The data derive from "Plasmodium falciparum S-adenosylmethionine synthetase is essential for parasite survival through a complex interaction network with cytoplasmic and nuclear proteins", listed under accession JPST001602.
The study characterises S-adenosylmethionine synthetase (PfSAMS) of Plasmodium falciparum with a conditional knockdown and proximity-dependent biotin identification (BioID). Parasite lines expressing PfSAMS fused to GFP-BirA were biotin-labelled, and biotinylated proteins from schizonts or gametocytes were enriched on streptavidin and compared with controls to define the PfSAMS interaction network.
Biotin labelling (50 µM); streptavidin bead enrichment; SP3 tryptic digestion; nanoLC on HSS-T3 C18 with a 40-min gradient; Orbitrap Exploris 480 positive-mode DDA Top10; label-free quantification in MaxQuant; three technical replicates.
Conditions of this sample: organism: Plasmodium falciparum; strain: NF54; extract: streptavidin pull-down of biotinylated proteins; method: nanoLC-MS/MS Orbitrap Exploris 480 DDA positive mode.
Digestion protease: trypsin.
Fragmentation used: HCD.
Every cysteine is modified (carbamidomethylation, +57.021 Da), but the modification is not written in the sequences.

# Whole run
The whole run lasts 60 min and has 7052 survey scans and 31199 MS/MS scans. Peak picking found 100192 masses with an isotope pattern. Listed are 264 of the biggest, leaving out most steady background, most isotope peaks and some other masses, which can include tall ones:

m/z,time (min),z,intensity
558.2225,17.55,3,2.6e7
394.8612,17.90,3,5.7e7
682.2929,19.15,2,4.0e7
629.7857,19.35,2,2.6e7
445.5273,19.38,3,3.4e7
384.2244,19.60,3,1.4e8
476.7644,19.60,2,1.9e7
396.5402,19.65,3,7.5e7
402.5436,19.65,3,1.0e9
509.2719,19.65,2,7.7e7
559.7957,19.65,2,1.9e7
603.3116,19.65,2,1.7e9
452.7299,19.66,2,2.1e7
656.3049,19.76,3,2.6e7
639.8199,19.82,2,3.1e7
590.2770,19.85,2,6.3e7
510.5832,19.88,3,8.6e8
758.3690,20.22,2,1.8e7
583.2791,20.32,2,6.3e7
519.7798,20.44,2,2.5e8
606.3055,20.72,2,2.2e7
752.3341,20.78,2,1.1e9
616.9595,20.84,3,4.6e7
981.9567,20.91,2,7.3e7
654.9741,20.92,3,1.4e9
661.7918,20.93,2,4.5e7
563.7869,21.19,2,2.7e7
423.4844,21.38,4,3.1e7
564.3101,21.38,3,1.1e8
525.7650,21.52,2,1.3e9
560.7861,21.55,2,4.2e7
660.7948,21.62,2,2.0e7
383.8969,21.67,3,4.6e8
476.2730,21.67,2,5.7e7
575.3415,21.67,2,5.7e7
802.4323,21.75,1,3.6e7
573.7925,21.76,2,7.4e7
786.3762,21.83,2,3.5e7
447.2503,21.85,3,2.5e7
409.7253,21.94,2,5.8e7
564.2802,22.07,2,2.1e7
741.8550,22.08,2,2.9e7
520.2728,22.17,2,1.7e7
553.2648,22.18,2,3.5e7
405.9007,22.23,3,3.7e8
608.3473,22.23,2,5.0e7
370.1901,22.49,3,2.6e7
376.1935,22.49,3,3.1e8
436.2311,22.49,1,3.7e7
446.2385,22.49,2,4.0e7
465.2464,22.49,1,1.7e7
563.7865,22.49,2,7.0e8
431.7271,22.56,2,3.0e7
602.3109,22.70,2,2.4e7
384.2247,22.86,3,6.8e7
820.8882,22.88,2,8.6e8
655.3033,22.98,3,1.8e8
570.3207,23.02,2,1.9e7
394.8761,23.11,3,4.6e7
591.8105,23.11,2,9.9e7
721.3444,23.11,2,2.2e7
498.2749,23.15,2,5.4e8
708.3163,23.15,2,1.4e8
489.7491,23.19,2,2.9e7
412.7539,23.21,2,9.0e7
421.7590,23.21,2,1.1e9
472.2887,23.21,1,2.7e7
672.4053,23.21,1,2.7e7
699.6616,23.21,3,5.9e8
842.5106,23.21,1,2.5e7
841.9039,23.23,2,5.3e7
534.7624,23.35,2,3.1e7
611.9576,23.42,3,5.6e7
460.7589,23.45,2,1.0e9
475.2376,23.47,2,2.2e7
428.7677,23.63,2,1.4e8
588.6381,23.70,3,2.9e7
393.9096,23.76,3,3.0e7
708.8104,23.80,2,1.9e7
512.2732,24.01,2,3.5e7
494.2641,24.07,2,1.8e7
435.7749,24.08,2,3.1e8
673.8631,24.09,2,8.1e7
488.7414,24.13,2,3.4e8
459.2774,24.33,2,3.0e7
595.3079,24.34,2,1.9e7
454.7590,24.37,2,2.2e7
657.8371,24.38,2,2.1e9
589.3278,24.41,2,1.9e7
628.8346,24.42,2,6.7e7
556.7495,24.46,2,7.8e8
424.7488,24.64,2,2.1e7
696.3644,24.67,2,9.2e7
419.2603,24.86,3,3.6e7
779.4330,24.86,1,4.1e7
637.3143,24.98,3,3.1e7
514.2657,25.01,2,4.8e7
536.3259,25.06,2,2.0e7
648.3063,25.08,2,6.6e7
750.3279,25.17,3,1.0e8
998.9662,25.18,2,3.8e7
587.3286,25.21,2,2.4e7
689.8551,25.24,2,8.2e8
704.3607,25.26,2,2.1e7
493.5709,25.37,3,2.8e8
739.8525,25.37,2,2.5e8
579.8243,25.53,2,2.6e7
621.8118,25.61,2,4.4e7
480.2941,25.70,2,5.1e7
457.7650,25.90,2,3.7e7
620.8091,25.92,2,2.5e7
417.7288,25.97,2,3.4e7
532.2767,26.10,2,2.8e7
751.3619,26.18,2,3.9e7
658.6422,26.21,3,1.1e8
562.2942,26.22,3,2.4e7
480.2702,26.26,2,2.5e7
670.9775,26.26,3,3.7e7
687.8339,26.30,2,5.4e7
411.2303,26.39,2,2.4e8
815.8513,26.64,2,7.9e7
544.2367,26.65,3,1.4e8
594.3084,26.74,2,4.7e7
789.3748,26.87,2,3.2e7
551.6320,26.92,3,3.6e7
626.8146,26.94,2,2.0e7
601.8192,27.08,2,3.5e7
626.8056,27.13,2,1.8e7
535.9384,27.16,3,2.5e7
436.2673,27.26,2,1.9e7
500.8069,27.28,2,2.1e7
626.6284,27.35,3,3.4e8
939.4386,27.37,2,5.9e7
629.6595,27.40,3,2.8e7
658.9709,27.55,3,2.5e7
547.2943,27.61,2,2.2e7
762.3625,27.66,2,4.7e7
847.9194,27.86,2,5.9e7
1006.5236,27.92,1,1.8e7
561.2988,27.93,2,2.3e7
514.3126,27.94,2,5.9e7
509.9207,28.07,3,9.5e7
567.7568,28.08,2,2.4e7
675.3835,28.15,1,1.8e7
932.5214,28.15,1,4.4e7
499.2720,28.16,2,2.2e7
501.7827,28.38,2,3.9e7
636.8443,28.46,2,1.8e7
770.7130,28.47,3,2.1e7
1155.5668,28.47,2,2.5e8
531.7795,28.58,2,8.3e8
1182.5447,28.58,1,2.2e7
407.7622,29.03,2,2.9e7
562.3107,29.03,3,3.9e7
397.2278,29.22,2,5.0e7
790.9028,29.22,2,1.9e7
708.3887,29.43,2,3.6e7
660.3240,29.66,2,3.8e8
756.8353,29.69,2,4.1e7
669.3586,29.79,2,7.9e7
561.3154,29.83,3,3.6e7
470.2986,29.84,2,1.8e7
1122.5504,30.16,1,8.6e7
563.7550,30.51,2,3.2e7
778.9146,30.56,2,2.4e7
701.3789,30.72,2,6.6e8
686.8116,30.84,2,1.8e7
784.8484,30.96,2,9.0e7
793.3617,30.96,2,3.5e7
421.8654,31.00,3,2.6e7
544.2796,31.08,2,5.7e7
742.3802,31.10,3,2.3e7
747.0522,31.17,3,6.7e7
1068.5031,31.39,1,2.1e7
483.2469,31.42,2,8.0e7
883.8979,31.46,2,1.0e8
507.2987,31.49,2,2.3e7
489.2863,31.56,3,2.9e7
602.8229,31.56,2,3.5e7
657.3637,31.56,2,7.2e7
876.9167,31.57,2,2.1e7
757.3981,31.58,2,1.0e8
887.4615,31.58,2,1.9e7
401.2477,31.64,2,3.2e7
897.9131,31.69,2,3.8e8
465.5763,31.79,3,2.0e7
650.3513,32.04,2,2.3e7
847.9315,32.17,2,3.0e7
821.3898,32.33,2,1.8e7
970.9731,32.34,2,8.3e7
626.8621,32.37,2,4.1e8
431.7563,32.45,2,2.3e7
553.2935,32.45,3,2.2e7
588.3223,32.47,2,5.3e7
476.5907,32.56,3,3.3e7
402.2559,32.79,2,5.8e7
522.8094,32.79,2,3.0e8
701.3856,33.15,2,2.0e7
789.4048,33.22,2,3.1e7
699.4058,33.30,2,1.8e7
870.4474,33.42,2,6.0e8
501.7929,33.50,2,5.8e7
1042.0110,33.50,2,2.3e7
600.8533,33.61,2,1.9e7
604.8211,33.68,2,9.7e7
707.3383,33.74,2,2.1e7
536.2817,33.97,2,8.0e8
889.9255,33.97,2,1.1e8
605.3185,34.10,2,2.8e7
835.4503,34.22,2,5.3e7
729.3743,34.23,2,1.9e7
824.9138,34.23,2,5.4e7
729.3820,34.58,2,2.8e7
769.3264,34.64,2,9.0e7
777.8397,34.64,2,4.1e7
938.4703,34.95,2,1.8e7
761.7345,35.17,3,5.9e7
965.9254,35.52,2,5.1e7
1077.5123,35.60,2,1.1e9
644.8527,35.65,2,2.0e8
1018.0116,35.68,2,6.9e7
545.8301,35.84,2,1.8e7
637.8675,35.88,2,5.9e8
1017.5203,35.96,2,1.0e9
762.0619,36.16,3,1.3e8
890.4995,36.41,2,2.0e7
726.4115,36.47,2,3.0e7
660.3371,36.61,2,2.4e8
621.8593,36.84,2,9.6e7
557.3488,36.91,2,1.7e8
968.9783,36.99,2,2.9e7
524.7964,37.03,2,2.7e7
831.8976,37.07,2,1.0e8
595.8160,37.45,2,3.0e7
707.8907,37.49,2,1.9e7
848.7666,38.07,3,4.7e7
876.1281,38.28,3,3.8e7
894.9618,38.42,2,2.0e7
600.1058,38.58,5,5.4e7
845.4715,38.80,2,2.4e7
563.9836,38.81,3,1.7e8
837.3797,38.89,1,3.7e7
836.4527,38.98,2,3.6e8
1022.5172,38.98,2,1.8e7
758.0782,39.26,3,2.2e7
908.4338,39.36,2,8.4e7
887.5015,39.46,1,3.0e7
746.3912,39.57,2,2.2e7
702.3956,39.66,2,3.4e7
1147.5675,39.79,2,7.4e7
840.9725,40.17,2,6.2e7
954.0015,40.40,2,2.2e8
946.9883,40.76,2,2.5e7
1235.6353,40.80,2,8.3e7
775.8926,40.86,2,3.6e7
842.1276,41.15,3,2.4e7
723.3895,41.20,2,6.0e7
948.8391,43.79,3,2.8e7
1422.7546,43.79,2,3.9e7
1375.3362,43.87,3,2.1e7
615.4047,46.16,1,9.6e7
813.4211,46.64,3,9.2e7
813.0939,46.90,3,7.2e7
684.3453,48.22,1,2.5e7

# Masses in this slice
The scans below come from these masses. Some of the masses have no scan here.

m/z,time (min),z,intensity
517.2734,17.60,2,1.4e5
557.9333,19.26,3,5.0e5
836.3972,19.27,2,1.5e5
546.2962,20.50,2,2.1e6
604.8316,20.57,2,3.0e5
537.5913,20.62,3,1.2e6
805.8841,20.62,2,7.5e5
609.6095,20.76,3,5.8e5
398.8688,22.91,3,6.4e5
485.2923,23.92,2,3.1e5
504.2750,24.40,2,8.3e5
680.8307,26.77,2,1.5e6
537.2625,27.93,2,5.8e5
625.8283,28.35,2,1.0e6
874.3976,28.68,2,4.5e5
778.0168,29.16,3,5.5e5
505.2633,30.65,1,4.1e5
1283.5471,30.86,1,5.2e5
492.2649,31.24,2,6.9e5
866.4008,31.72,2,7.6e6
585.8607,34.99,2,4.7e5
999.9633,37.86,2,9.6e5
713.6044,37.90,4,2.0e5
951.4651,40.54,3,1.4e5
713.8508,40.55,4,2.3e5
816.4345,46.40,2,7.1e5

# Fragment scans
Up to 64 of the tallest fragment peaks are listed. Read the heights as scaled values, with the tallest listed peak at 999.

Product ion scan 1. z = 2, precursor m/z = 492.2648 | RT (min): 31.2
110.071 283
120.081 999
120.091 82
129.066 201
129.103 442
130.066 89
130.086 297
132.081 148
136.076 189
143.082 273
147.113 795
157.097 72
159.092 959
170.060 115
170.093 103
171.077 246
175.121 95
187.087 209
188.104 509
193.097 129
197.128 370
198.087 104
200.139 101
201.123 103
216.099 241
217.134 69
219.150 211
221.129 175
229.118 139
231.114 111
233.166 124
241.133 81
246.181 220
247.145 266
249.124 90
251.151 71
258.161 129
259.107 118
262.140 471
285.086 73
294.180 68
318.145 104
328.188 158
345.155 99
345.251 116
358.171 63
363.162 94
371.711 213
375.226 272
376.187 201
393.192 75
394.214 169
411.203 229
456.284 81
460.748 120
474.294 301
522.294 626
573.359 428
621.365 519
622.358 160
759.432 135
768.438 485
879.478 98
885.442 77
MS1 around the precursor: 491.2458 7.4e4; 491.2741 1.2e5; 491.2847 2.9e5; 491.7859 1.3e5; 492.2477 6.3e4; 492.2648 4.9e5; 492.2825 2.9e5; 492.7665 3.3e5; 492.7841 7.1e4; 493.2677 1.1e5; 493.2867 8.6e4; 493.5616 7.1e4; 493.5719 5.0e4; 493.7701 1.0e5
Rank 1: NTFVFLDK
Estimated probability: 0.99
Lower-ranked matches: n/a
Marked peaks: 120.081: F immonium, 129.103: y1-H2O, 130.086: y1-NH3, 147.113: y1, 188.104: a2, 198.087: b2-H2O, 216.099: b2, 262.140: y2, 345.155: b3-H2O, 363.162: b3, 375.226: y3, 376.187: internal FLD, 394.214: internal FVF, 522.294: y4, 621.365: y5, 768.438: y6

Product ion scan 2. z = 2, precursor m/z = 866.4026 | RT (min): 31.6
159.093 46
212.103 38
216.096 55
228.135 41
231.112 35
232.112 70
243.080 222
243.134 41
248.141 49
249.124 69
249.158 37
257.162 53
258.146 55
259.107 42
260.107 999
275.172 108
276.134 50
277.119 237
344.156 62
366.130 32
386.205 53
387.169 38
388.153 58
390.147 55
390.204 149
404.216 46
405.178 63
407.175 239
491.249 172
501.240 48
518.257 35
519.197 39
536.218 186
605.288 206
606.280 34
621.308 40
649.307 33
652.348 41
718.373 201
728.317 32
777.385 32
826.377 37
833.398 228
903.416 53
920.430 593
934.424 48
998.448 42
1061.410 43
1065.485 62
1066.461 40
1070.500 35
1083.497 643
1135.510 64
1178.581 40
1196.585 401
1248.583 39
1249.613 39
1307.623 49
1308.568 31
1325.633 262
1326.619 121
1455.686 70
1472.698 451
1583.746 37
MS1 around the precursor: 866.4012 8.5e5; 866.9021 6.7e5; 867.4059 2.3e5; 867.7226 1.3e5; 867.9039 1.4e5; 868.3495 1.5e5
Rank 1: MQFELYSDLNSEQK
Estimated probability: 0.99
Lower-ranked matches: n/a
Marked peaks: 228.135: internal LN, 232.112: a2, 243.080: b2-NH3, 243.134: internal EL, 248.141: internal QF-CO, 249.124: internal FE-CO, 257.162: y2-H2O, 258.146: y2-NH3, 259.107: internal FE-H2O, 260.107: b2, 275.172: y2, 276.134: internal QF, 277.119: internal FE, 366.130: internal YSD, 386.205: y3-H2O, 387.169: internal QFE-H2O, 390.147: b3-NH3, 390.204: internal FEL, 404.216: y3, 405.178: internal QFE, 407.175: b3, 491.249: y4, 519.197: b4-NH3, 536.218: b4, 605.288: y5, 621.308: a5, 649.307: b5, 718.373: y6, 833.398: y7, 903.416: y8-NH3, 920.430: y8, 1065.485: y9-H2O, 1066.461: y9-NH3, 1083.497: y9, 1178.581: y10-H2O, 1196.585: y10, 1307.623: y11-H2O, 1325.633: y11, 1455.686: y12-NH3, 1472.698: y12, 1583.746: y13-NH3

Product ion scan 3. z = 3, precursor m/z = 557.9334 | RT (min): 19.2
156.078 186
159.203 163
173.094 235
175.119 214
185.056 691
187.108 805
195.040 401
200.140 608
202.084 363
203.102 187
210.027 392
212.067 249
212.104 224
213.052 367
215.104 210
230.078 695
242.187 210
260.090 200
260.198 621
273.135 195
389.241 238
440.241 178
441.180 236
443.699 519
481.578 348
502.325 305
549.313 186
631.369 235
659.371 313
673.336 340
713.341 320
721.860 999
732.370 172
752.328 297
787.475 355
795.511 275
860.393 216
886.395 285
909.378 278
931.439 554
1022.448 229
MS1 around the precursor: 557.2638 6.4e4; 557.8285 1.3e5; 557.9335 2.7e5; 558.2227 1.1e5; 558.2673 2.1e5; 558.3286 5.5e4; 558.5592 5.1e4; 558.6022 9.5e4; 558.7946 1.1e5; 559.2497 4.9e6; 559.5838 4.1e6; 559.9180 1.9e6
Rank 1: DNPNNDKNEELELK
Estimated probability: 0.99
Lower-ranked matches: n/a
Marked peaks: 202.084: a2, 212.067: b2-H2O, 213.052: b2-NH3, 230.078: b2, 242.187: y2-H2O, 260.198: y2, 389.241: y3, 481.578: y12+++, 502.325: y4, 631.369: y5, 673.336: y11++, 721.860: y12++

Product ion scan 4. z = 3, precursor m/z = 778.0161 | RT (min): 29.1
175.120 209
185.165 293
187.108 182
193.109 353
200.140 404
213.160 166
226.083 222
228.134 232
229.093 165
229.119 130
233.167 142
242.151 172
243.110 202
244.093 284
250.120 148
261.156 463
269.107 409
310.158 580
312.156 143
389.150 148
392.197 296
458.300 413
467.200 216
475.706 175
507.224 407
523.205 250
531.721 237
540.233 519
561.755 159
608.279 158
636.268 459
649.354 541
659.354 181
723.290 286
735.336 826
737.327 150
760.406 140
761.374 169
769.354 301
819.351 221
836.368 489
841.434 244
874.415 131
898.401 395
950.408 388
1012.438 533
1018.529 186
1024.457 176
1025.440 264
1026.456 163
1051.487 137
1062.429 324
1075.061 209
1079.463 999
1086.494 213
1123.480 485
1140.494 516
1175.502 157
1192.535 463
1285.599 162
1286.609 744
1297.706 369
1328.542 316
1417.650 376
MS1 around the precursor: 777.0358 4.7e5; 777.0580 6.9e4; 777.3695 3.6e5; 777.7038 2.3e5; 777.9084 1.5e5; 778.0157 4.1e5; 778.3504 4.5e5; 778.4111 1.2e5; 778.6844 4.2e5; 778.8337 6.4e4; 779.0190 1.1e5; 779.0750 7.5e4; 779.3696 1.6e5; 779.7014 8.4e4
Rank 1: NNNEHNINEIQNYVEDMNK
Estimated probability: 0.99
Lower-ranked matches: n/a
Marked peaks: 200.140: internal NI-CO, 226.083: internal NE-H2O, 228.134: internal NI, 229.093: b2, 229.119: internal VE, 242.151: internal IQ, 243.110: internal QN, 244.093: internal NE, 261.156: y2, 392.197: y3, 467.200: b8-NH3++, 475.706: b8++, 507.224: y4, 531.721: b9-NH3++, 540.233: b9++, 561.755: y9-H2O++, 636.268: y5, 723.290: b6, 735.336: y6, 819.351: b7-NH3, 836.368: b7, 898.401: y7, 950.408: b8, 1012.438: y8, 1062.429: b9-NH3, 1079.463: b9, 1123.480: y9-NH3, 1140.494: y9, 1175.502: b10-NH3, 1192.535: b10

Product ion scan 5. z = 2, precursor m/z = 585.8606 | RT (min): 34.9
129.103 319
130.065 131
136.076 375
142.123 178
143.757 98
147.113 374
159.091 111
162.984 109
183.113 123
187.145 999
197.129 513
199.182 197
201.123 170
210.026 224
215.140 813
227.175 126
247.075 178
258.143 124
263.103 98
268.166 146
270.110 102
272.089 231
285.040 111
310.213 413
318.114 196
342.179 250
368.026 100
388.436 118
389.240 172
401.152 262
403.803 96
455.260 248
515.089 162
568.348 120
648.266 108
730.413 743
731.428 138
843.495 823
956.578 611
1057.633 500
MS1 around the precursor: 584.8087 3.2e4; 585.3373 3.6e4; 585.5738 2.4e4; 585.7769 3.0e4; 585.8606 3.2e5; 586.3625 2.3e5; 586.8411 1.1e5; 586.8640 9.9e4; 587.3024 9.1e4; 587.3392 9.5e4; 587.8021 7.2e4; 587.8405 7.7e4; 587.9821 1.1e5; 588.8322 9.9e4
Rank 1: ITLLNNLIEK
Estimated probability: 0.99
Lower-ranked matches: n/a
Marked peaks: 129.103: y1-H2O, 147.113: y1, 187.145: a2, 197.129: b2-H2O, 199.182: internal LL-CO, 215.140: b2, 227.175: internal LL, 258.143: y2-H2O, 310.213: b3-H2O, 342.179: internal LNN, 389.240: y3, 455.260: internal LLNN, 730.413: y6, 843.495: y7, 956.578: y8, 1057.633: y9

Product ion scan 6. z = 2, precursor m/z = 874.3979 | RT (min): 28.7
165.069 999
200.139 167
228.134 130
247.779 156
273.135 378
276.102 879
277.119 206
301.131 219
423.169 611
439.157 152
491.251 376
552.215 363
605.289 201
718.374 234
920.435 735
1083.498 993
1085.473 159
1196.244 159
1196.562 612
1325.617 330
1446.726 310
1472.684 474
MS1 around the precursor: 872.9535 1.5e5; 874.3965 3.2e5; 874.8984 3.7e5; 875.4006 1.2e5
Relative to scan 2, this peptide measures about 15.99 Da heavier. Shared peaks include scan 2's y4, y5, y6, y8, y9, y10, y11 and y12. Moved by the same mass: that scan's b2 to 276.102, b3 to 423.169, b4 to 552.215.
Rank 1: M(+15.99)QFELYSDLNSEQK
Estimated probability: 0.99
Lower-ranked matches: n/a
Marked peaks: 200.139: internal LN-CO, 228.134: internal LN, 276.102: b2, 277.119: internal FE, 423.169: b3, 491.251: y4, 552.215: b4, 605.289: y5, 718.374: y6, 920.435: y8, 1083.498: y9, 1196.562: y10, 1325.617: y11, 1472.684: y12

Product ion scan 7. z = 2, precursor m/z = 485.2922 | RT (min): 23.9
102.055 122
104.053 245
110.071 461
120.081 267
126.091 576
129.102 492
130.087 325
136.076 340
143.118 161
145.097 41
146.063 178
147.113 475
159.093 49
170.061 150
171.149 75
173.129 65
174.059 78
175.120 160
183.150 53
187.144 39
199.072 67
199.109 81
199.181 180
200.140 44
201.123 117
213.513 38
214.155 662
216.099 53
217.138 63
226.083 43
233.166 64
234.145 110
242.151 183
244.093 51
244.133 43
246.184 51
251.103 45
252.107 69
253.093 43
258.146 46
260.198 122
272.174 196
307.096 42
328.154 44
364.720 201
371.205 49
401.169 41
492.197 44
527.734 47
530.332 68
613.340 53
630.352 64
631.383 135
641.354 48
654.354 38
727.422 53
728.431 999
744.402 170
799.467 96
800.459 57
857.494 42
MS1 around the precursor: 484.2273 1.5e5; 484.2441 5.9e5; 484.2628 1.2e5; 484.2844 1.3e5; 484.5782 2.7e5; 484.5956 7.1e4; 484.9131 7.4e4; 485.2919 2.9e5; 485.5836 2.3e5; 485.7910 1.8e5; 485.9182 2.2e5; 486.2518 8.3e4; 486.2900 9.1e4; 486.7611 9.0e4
Rank 1: no peptide assigned

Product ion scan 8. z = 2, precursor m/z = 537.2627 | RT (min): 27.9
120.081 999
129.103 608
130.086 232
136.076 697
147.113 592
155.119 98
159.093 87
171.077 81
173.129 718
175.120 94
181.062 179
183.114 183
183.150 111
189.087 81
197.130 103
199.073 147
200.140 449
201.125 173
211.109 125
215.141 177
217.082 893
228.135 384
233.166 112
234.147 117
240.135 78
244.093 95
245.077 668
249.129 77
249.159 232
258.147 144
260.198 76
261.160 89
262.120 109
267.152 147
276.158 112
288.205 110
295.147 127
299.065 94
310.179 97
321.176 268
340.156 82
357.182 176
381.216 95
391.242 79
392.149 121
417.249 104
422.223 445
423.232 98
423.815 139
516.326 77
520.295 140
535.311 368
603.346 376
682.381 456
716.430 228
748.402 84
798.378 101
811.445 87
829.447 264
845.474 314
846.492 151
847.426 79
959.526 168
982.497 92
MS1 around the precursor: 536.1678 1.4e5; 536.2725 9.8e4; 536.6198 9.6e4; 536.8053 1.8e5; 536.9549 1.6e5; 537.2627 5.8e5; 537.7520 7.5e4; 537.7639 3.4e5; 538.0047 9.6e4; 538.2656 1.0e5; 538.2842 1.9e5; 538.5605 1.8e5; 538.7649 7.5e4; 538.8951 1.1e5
Rank 1: DEFFITSSK
Estimated probability: 0.99
Lower-ranked matches: n/a
Marked peaks: 120.081: F immonium, 129.103: y1-H2O, 130.086: y1-NH3, 147.113: y1, 217.082: a2, 234.147: y2, 245.077: b2, 321.176: y3, 392.149: b3, 422.223: y4, 535.311: y5, 682.381: y6, 811.445: y7-H2O, 829.447: y7

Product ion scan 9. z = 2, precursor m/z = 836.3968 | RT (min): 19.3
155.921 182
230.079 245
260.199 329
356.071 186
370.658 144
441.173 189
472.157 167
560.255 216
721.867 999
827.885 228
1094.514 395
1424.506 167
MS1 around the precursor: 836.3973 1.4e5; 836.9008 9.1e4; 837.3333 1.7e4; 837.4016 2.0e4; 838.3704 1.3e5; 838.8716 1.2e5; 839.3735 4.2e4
Same neutral mass as scan 3, in a different charge state and at about the same time. Shared peaks include that scan's b2, y2 and y12++.
Rank 1: DNPNNDKNEELELK
Estimated probability: 0.60
Lower-ranked matches: n/a
Marked peaks: 230.079: b2, 260.199: y2, 441.173: b4, 721.867: y12++, 827.885: precursor-NH3++

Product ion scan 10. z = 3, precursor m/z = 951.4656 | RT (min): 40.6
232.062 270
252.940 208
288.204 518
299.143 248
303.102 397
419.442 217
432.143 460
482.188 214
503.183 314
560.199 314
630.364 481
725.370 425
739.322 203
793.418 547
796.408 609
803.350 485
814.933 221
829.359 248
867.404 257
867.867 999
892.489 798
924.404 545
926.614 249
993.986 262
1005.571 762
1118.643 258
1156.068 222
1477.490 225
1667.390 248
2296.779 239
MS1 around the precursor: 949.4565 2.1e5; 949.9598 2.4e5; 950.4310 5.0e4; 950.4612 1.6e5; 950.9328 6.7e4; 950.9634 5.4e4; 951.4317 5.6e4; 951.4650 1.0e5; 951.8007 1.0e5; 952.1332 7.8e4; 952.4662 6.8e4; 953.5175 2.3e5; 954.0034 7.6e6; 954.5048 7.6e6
Rank 1: NN(+0.98)NTVSHVIEDHDEEILVYLNDIR
Estimated probability: 0.40
Lower-ranked matches: NNN(+0.98)TVSHVIEDHDEEILVYLNDIR (0.35); N(+0.98)NNTVSHVIEDHDEEILVYLNDIR (0.10)
Marked peaks (first sequence): 288.204: y2, 630.364: y5, 793.418: y6, 803.350: b14++, 814.933: y13++, 867.404: b8, 867.867: b15++, 892.489: y7, 924.404: b16++, 1005.571: y8, 1118.643: y9

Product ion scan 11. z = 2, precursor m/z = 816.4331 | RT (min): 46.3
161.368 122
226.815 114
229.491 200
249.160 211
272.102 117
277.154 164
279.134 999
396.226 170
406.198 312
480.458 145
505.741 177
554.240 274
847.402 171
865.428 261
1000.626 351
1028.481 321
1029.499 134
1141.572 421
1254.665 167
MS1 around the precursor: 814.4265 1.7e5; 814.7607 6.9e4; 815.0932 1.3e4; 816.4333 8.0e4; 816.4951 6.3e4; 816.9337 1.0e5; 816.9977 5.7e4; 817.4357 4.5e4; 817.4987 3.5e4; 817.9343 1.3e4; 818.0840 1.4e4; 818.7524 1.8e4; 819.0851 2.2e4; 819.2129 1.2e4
Rank 1: HGMDLPLTYIIVPY
Estimated probability: 0.90
Lower-ranked matches: n/a
Marked peaks: 249.160: internal YI-CO, 277.154: internal YI, 279.134: y2, 505.741: b9-H2O++, 554.240: b5, 847.402: b8-H2O, 865.428: b8, 1028.481: b9, 1141.572: b10, 1254.665: b11

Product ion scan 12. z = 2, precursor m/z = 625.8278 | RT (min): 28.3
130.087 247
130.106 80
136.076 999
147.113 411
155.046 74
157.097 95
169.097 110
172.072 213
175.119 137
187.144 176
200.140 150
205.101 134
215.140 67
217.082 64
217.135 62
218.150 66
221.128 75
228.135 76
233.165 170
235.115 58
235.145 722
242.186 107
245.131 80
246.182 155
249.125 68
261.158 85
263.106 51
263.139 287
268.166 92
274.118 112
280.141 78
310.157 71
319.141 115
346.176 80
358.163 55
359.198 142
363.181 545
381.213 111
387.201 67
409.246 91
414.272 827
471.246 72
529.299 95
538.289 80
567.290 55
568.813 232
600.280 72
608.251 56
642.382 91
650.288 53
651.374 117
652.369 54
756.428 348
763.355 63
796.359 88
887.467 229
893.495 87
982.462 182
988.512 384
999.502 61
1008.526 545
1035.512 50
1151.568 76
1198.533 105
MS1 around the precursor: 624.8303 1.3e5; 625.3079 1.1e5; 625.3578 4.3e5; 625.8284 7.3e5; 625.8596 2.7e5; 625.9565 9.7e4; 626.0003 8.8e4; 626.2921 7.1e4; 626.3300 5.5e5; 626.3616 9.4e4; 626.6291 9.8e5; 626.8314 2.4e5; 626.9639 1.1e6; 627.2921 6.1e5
Rank 1: VYTMNLDPAVK
Estimated probability: 0.99
Lower-ranked matches: n/a
Marked peaks: 130.087: y1-NH3, 136.076: Y immonium, 147.113: y1, 169.097: internal PA, 200.140: internal NL-CO, 228.135: internal NL, 235.145: a2, 245.131: b2-H2O, 246.182: y2, 263.139: b2, 268.166: internal PAV, 346.176: b3-H2O, 414.272: y4, 529.299: y5, 567.290: y10-H2O++, 642.382: y6, 756.428: y7, 887.467: y8, 988.512: y9, 1151.568: y10
Likely co-fragmented peptide: LKDEILEYVK (2+), giving 242.186: b2, 409.246: y3, 538.289: y4, 651.374: y5, 893.495: y7, 1008.526: y8

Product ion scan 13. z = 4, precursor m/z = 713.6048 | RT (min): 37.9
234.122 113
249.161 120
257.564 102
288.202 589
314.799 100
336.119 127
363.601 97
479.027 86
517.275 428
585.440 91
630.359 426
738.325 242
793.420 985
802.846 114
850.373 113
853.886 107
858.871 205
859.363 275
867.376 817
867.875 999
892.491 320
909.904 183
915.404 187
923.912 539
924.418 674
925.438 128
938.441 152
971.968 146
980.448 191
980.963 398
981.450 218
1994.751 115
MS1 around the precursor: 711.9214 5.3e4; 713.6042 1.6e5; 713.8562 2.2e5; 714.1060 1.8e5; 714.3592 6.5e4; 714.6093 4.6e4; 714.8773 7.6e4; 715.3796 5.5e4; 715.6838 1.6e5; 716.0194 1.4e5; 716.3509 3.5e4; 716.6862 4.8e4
Rank 1: NNNTVSHVIEDHDEEILVYLNDIR
Estimated probability: 0.90
Lower-ranked matches: n/a
Marked peaks: 288.202: y2, 517.275: y4, 630.359: y5, 738.325: b13++, 793.420: y6, 802.846: b14++, 858.871: b15-NH3++, 867.376: b15++, 867.875: b15++ 13C, 892.491: y7, 915.404: b16-NH3++, 923.912: b16++, 924.418: b16++ 13C, 980.448: b17++

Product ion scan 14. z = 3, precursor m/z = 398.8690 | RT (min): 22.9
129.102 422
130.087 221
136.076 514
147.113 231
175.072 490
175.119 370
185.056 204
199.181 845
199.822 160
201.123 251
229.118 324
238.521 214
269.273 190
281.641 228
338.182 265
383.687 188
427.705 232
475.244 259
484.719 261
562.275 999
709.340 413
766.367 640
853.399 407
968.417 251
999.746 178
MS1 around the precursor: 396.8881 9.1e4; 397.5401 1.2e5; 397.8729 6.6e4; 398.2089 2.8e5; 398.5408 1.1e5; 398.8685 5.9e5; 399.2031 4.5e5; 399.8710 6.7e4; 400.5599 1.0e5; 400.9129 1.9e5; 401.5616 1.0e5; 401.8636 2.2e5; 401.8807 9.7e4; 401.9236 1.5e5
Rank 1: LLDSGFSHYR
Estimated probability: 0.99
Lower-ranked matches: n/a
Marked peaks: 136.076: Y immonium, 175.119: y1, 199.181: a2, 201.123: internal LD-CO, 229.118: internal LD, 281.641: y4++, 338.182: y2, 383.687: y6++, 475.244: y3, 484.719: y8++, 562.275: y4, 709.340: y5, 766.367: y6, 853.399: y7, 968.417: y8

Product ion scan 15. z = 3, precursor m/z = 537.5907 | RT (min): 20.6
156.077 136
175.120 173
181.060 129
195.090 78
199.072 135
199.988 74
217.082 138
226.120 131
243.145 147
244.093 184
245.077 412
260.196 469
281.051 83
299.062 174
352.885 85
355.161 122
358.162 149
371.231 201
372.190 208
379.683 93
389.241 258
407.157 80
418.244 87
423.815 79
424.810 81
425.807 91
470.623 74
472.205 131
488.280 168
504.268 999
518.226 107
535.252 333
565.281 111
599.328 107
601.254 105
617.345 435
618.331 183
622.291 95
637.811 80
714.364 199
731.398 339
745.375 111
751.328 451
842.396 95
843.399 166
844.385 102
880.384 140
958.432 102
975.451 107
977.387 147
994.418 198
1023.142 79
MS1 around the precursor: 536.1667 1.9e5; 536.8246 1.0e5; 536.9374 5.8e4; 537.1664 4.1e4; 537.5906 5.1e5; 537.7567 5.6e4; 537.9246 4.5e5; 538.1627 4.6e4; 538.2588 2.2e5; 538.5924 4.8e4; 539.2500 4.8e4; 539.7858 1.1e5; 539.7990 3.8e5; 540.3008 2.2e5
Rank 1: KNEYTDENIDEIK
Estimated probability: 0.99
Lower-ranked matches: n/a
Marked peaks: 199.072: internal TD-H2O, 217.082: internal TD, 226.120: b2-NH3, 243.145: b2, 244.093: internal NE, 245.077: internal DE, 260.196: y2, 355.161: b3-NH3, 358.162: internal IDE, 371.231: y3-H2O, 372.190: b3, 389.241: y3, 407.157: internal NEY, 472.205: internal DENI, 504.268: y4, 518.226: b4-NH3, 535.252: b4, 617.345: y5, 714.364: y6-NH3, 731.398: y6, 751.328: b6, 843.399: y7-NH3, 880.384: b7, 958.432: y8-NH3, 975.451: y8, 977.387: b8-NH3, 994.418: b8

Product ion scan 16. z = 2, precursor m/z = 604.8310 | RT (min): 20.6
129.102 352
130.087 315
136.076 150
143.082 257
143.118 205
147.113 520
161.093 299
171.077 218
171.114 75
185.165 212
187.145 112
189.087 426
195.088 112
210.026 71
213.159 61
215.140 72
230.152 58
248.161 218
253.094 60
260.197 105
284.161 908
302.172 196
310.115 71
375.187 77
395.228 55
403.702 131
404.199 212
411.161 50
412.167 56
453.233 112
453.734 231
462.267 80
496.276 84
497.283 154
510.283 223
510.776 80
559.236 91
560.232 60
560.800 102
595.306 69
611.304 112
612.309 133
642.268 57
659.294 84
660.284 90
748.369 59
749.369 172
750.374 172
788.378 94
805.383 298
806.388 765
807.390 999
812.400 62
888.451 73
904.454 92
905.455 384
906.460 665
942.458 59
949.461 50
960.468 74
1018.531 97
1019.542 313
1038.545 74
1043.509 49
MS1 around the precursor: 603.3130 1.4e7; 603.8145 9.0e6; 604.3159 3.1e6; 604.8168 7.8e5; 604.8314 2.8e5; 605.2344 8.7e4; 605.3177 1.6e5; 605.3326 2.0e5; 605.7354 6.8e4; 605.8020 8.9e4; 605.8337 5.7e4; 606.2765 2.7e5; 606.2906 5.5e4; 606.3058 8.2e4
Rank 1: not identified
Some peaks fit a peptide that may have been co-isolated: STLVGHDTFTK (2+), giving 147.113: y1, 189.087: b2, 248.161: y2, 302.172: b3, 395.228: y3, 496.276: y4, 611.304: y5, 805.383: y7, 904.454: y8

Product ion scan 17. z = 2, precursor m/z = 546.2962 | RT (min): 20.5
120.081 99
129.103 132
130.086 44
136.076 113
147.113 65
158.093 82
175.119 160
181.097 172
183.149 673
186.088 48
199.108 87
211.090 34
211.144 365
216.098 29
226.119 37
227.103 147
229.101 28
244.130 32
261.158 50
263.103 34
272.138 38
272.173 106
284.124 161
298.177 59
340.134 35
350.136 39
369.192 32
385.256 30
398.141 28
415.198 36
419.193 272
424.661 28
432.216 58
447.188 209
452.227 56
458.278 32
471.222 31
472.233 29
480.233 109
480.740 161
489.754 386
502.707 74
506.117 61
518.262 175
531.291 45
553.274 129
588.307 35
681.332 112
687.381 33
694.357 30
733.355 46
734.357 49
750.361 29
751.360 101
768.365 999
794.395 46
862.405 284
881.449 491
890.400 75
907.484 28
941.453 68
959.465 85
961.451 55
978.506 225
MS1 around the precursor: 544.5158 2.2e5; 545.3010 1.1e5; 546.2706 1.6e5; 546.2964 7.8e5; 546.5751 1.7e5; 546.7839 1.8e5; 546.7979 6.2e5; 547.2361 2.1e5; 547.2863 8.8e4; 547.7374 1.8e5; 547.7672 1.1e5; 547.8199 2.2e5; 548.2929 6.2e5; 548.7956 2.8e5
Rank 1: LPISQTYNR
Estimated probability: 0.99
Lower-ranked matches: n/a
Marked peaks: 136.076: Y immonium, 158.093: y1-NH3, 175.119: y1, 183.149: a2, 211.144: b2, 216.098: internal SQ, 272.138: y2-NH3, 298.177: internal PIS, 452.227: y3, 489.754: y8++, 553.274: y4, 681.332: y5, 750.361: y6-H2O, 768.365: y6, 881.449: y7, 978.506: y8

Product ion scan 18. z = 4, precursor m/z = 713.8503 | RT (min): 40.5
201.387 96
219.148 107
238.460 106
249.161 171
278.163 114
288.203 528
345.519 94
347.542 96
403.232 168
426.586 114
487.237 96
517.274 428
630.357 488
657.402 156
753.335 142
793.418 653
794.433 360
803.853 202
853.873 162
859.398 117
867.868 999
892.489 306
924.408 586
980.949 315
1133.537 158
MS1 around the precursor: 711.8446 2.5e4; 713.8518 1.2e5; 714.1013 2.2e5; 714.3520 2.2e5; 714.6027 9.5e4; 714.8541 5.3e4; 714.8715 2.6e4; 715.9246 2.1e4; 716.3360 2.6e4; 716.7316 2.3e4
Rank 1: NN(+0.98)NTVSHVIEDHDEEILVYLNDIR
Estimated probability: 0.35
Lower-ranked matches: NNN(+0.98)TVSHVIEDHDEEILVYLNDIR (0.25); N(+0.98)NNTVSHVIEDHDEEILVYLNDIR (0.25)
Marked peaks (first sequence): 288.203: y2, 403.232: y3, 517.274: y4, 630.357: y5, 793.418: y6, 867.868: b15++, 892.489: y7, 924.408: b16++, 980.949: b17++

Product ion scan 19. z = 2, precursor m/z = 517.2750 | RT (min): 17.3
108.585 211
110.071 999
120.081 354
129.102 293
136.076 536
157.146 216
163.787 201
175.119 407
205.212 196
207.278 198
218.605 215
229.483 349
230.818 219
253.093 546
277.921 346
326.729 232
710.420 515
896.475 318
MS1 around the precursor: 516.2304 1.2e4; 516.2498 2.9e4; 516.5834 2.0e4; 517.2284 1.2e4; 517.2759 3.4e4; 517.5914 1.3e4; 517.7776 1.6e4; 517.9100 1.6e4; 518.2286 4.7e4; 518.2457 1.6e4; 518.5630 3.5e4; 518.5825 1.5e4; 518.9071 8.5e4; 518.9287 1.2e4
Rank 1: HDAPPVIER
Estimated probability: 0.98
Lower-ranked matches: n/a
Marked peaks: 110.071: H immonium, 175.119: y1, 253.093: b2, 710.420: y6, 896.475: y8

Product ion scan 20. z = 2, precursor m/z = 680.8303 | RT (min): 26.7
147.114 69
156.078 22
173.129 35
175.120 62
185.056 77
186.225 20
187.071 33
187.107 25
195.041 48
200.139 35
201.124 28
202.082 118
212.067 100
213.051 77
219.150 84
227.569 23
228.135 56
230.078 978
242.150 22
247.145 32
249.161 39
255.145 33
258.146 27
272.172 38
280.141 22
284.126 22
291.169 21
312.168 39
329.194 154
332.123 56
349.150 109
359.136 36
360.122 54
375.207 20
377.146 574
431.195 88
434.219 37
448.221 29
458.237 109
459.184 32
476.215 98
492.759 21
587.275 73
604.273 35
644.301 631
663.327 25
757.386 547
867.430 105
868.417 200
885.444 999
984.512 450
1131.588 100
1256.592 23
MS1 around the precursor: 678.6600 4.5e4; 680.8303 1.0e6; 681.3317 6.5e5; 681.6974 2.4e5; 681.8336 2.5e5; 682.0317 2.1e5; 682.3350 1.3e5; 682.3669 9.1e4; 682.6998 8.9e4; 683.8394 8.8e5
Rank 1: DNFVQLGEEGPR
Estimated probability: 0.99
Lower-ranked matches: n/a
Marked peaks: 175.120: y1, 187.071: internal GE, 200.139: internal VQ-CO, 202.082: a2, 212.067: b2-H2O, 213.051: b2-NH3, 219.150: internal FV-CO, 228.135: internal VQ, 230.078: b2, 242.150: internal QL, 247.145: internal FV, 255.145: y2-NH3, 272.172: y2, 284.126: internal EGP, 312.168: y3-NH3, 329.194: y3, 349.150: a3, 359.136: b3-H2O, 360.122: b3-NH3, 377.146: b3, 434.219: y8-H2O++, 448.221: a4, 458.237: y4, 459.184: b4-NH3, 476.215: b4, 492.759: y9++, 587.275: y5, 604.273: b5, 644.301: y6, 757.386: y7, 867.430: y8-H2O, 868.417: y8-NH3, 885.444: y8, 984.512: y9, 1131.588: y10

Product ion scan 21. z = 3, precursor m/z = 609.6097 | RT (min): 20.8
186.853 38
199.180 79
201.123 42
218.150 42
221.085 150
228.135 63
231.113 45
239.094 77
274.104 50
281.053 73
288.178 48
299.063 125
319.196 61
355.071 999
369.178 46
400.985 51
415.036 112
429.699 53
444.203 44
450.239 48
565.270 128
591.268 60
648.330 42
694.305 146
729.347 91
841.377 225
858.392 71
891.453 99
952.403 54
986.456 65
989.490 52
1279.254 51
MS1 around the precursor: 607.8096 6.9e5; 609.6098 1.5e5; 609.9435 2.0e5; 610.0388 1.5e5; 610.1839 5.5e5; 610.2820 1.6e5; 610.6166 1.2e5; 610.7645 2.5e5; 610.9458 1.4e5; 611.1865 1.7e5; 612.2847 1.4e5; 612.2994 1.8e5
Rank 1: IKEDENEQFEDMTAK
Estimated probability: 0.99
Lower-ranked matches: n/a
Marked peaks: 201.123: y2-NH3, 218.150: y2, 319.196: y3, 429.699: b7++, 450.239: y4, 565.270: y5, 694.305: y6, 729.347: b6, 841.377: y7, 858.392: b7, 952.403: y8-NH3, 986.456: b8

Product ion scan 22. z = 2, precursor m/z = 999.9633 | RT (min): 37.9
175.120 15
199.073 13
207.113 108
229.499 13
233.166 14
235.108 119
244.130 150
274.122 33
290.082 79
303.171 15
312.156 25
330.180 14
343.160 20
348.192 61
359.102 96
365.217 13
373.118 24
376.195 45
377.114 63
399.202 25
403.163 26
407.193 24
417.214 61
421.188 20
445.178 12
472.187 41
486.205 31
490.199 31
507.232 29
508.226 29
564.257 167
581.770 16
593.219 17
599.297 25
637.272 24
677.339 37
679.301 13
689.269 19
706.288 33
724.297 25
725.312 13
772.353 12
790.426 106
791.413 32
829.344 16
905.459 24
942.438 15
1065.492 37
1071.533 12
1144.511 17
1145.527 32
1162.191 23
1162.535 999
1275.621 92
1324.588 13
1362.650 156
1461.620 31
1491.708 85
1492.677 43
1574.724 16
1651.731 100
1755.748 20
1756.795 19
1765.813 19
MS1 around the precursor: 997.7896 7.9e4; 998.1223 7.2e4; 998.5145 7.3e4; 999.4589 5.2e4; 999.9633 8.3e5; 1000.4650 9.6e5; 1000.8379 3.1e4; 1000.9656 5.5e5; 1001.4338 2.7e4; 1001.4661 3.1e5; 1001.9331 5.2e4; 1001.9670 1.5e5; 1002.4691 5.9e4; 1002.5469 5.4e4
Rank 1: SFICESLPCDLIGMNSR
Estimated probability: 0.99
Lower-ranked matches: n/a
Marked peaks: 175.120: y1, 207.113: a2, 235.108: b2, 274.122: internal IC, 290.082: internal CE, 330.180: b3-H2O, 348.192: b3, 359.102: internal CES-H2O, 373.118: internal PCD, 376.195: y3, 377.114: internal CES, 403.163: internal ICE, 421.188: internal FIC, 486.205: internal LPCD, 490.199: internal ICES, 507.232: y4, 508.226: b4, 564.257: y5, 581.770: y10++, 637.272: b5, 677.339: y6, 706.288: b6-H2O, 724.297: b6, 790.426: y7, 905.459: y8, 1065.492: y9, 1144.511: y10-H2O, 1145.527: y10-NH3, 1162.535: y10, 1275.621: y11, 1362.650: y12, 1491.708: y13, 1492.677: b13, 1651.731: y14

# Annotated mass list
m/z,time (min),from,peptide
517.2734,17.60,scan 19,HDAPPVIER
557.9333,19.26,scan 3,DNPNNDKNEELELK
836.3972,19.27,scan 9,DNPNNDKNEELELK (uncertain)
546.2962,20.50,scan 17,LPISQTYNR
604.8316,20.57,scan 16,not assigned
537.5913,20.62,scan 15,KNEYTDENIDEIK
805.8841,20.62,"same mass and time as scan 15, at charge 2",KNEYTDENIDEIK
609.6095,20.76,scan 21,IKEDENEQFEDMTAK
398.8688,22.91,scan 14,LLDSGFSHYR
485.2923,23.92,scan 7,not assigned
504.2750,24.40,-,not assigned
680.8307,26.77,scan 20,DNFVQLGEEGPR
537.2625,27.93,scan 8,DEFFITSSK
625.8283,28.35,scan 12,VYTMNLDPAVK
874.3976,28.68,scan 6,M(+15.99)QFELYSDLNSEQK
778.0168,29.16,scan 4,NNNEHNINEIQNYVEDMNK
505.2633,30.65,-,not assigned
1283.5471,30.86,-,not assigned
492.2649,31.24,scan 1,NTFVFLDK
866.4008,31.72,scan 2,MQFELYSDLNSEQK
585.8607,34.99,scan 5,ITLLNNLIEK
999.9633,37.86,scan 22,SFICESLPCDLIGMNSR
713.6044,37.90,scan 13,NNNTVSHVIEDHDEEILVYLNDIR
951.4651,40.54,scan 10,NN(+0.98)NTVSHVIEDHDEEILVYLNDIR (site uncertain)
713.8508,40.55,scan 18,NN(+0.98)NTVSHVIEDHDEEILVYLNDIR (site uncertain)
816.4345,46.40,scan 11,HGMDLPLTYIIVPY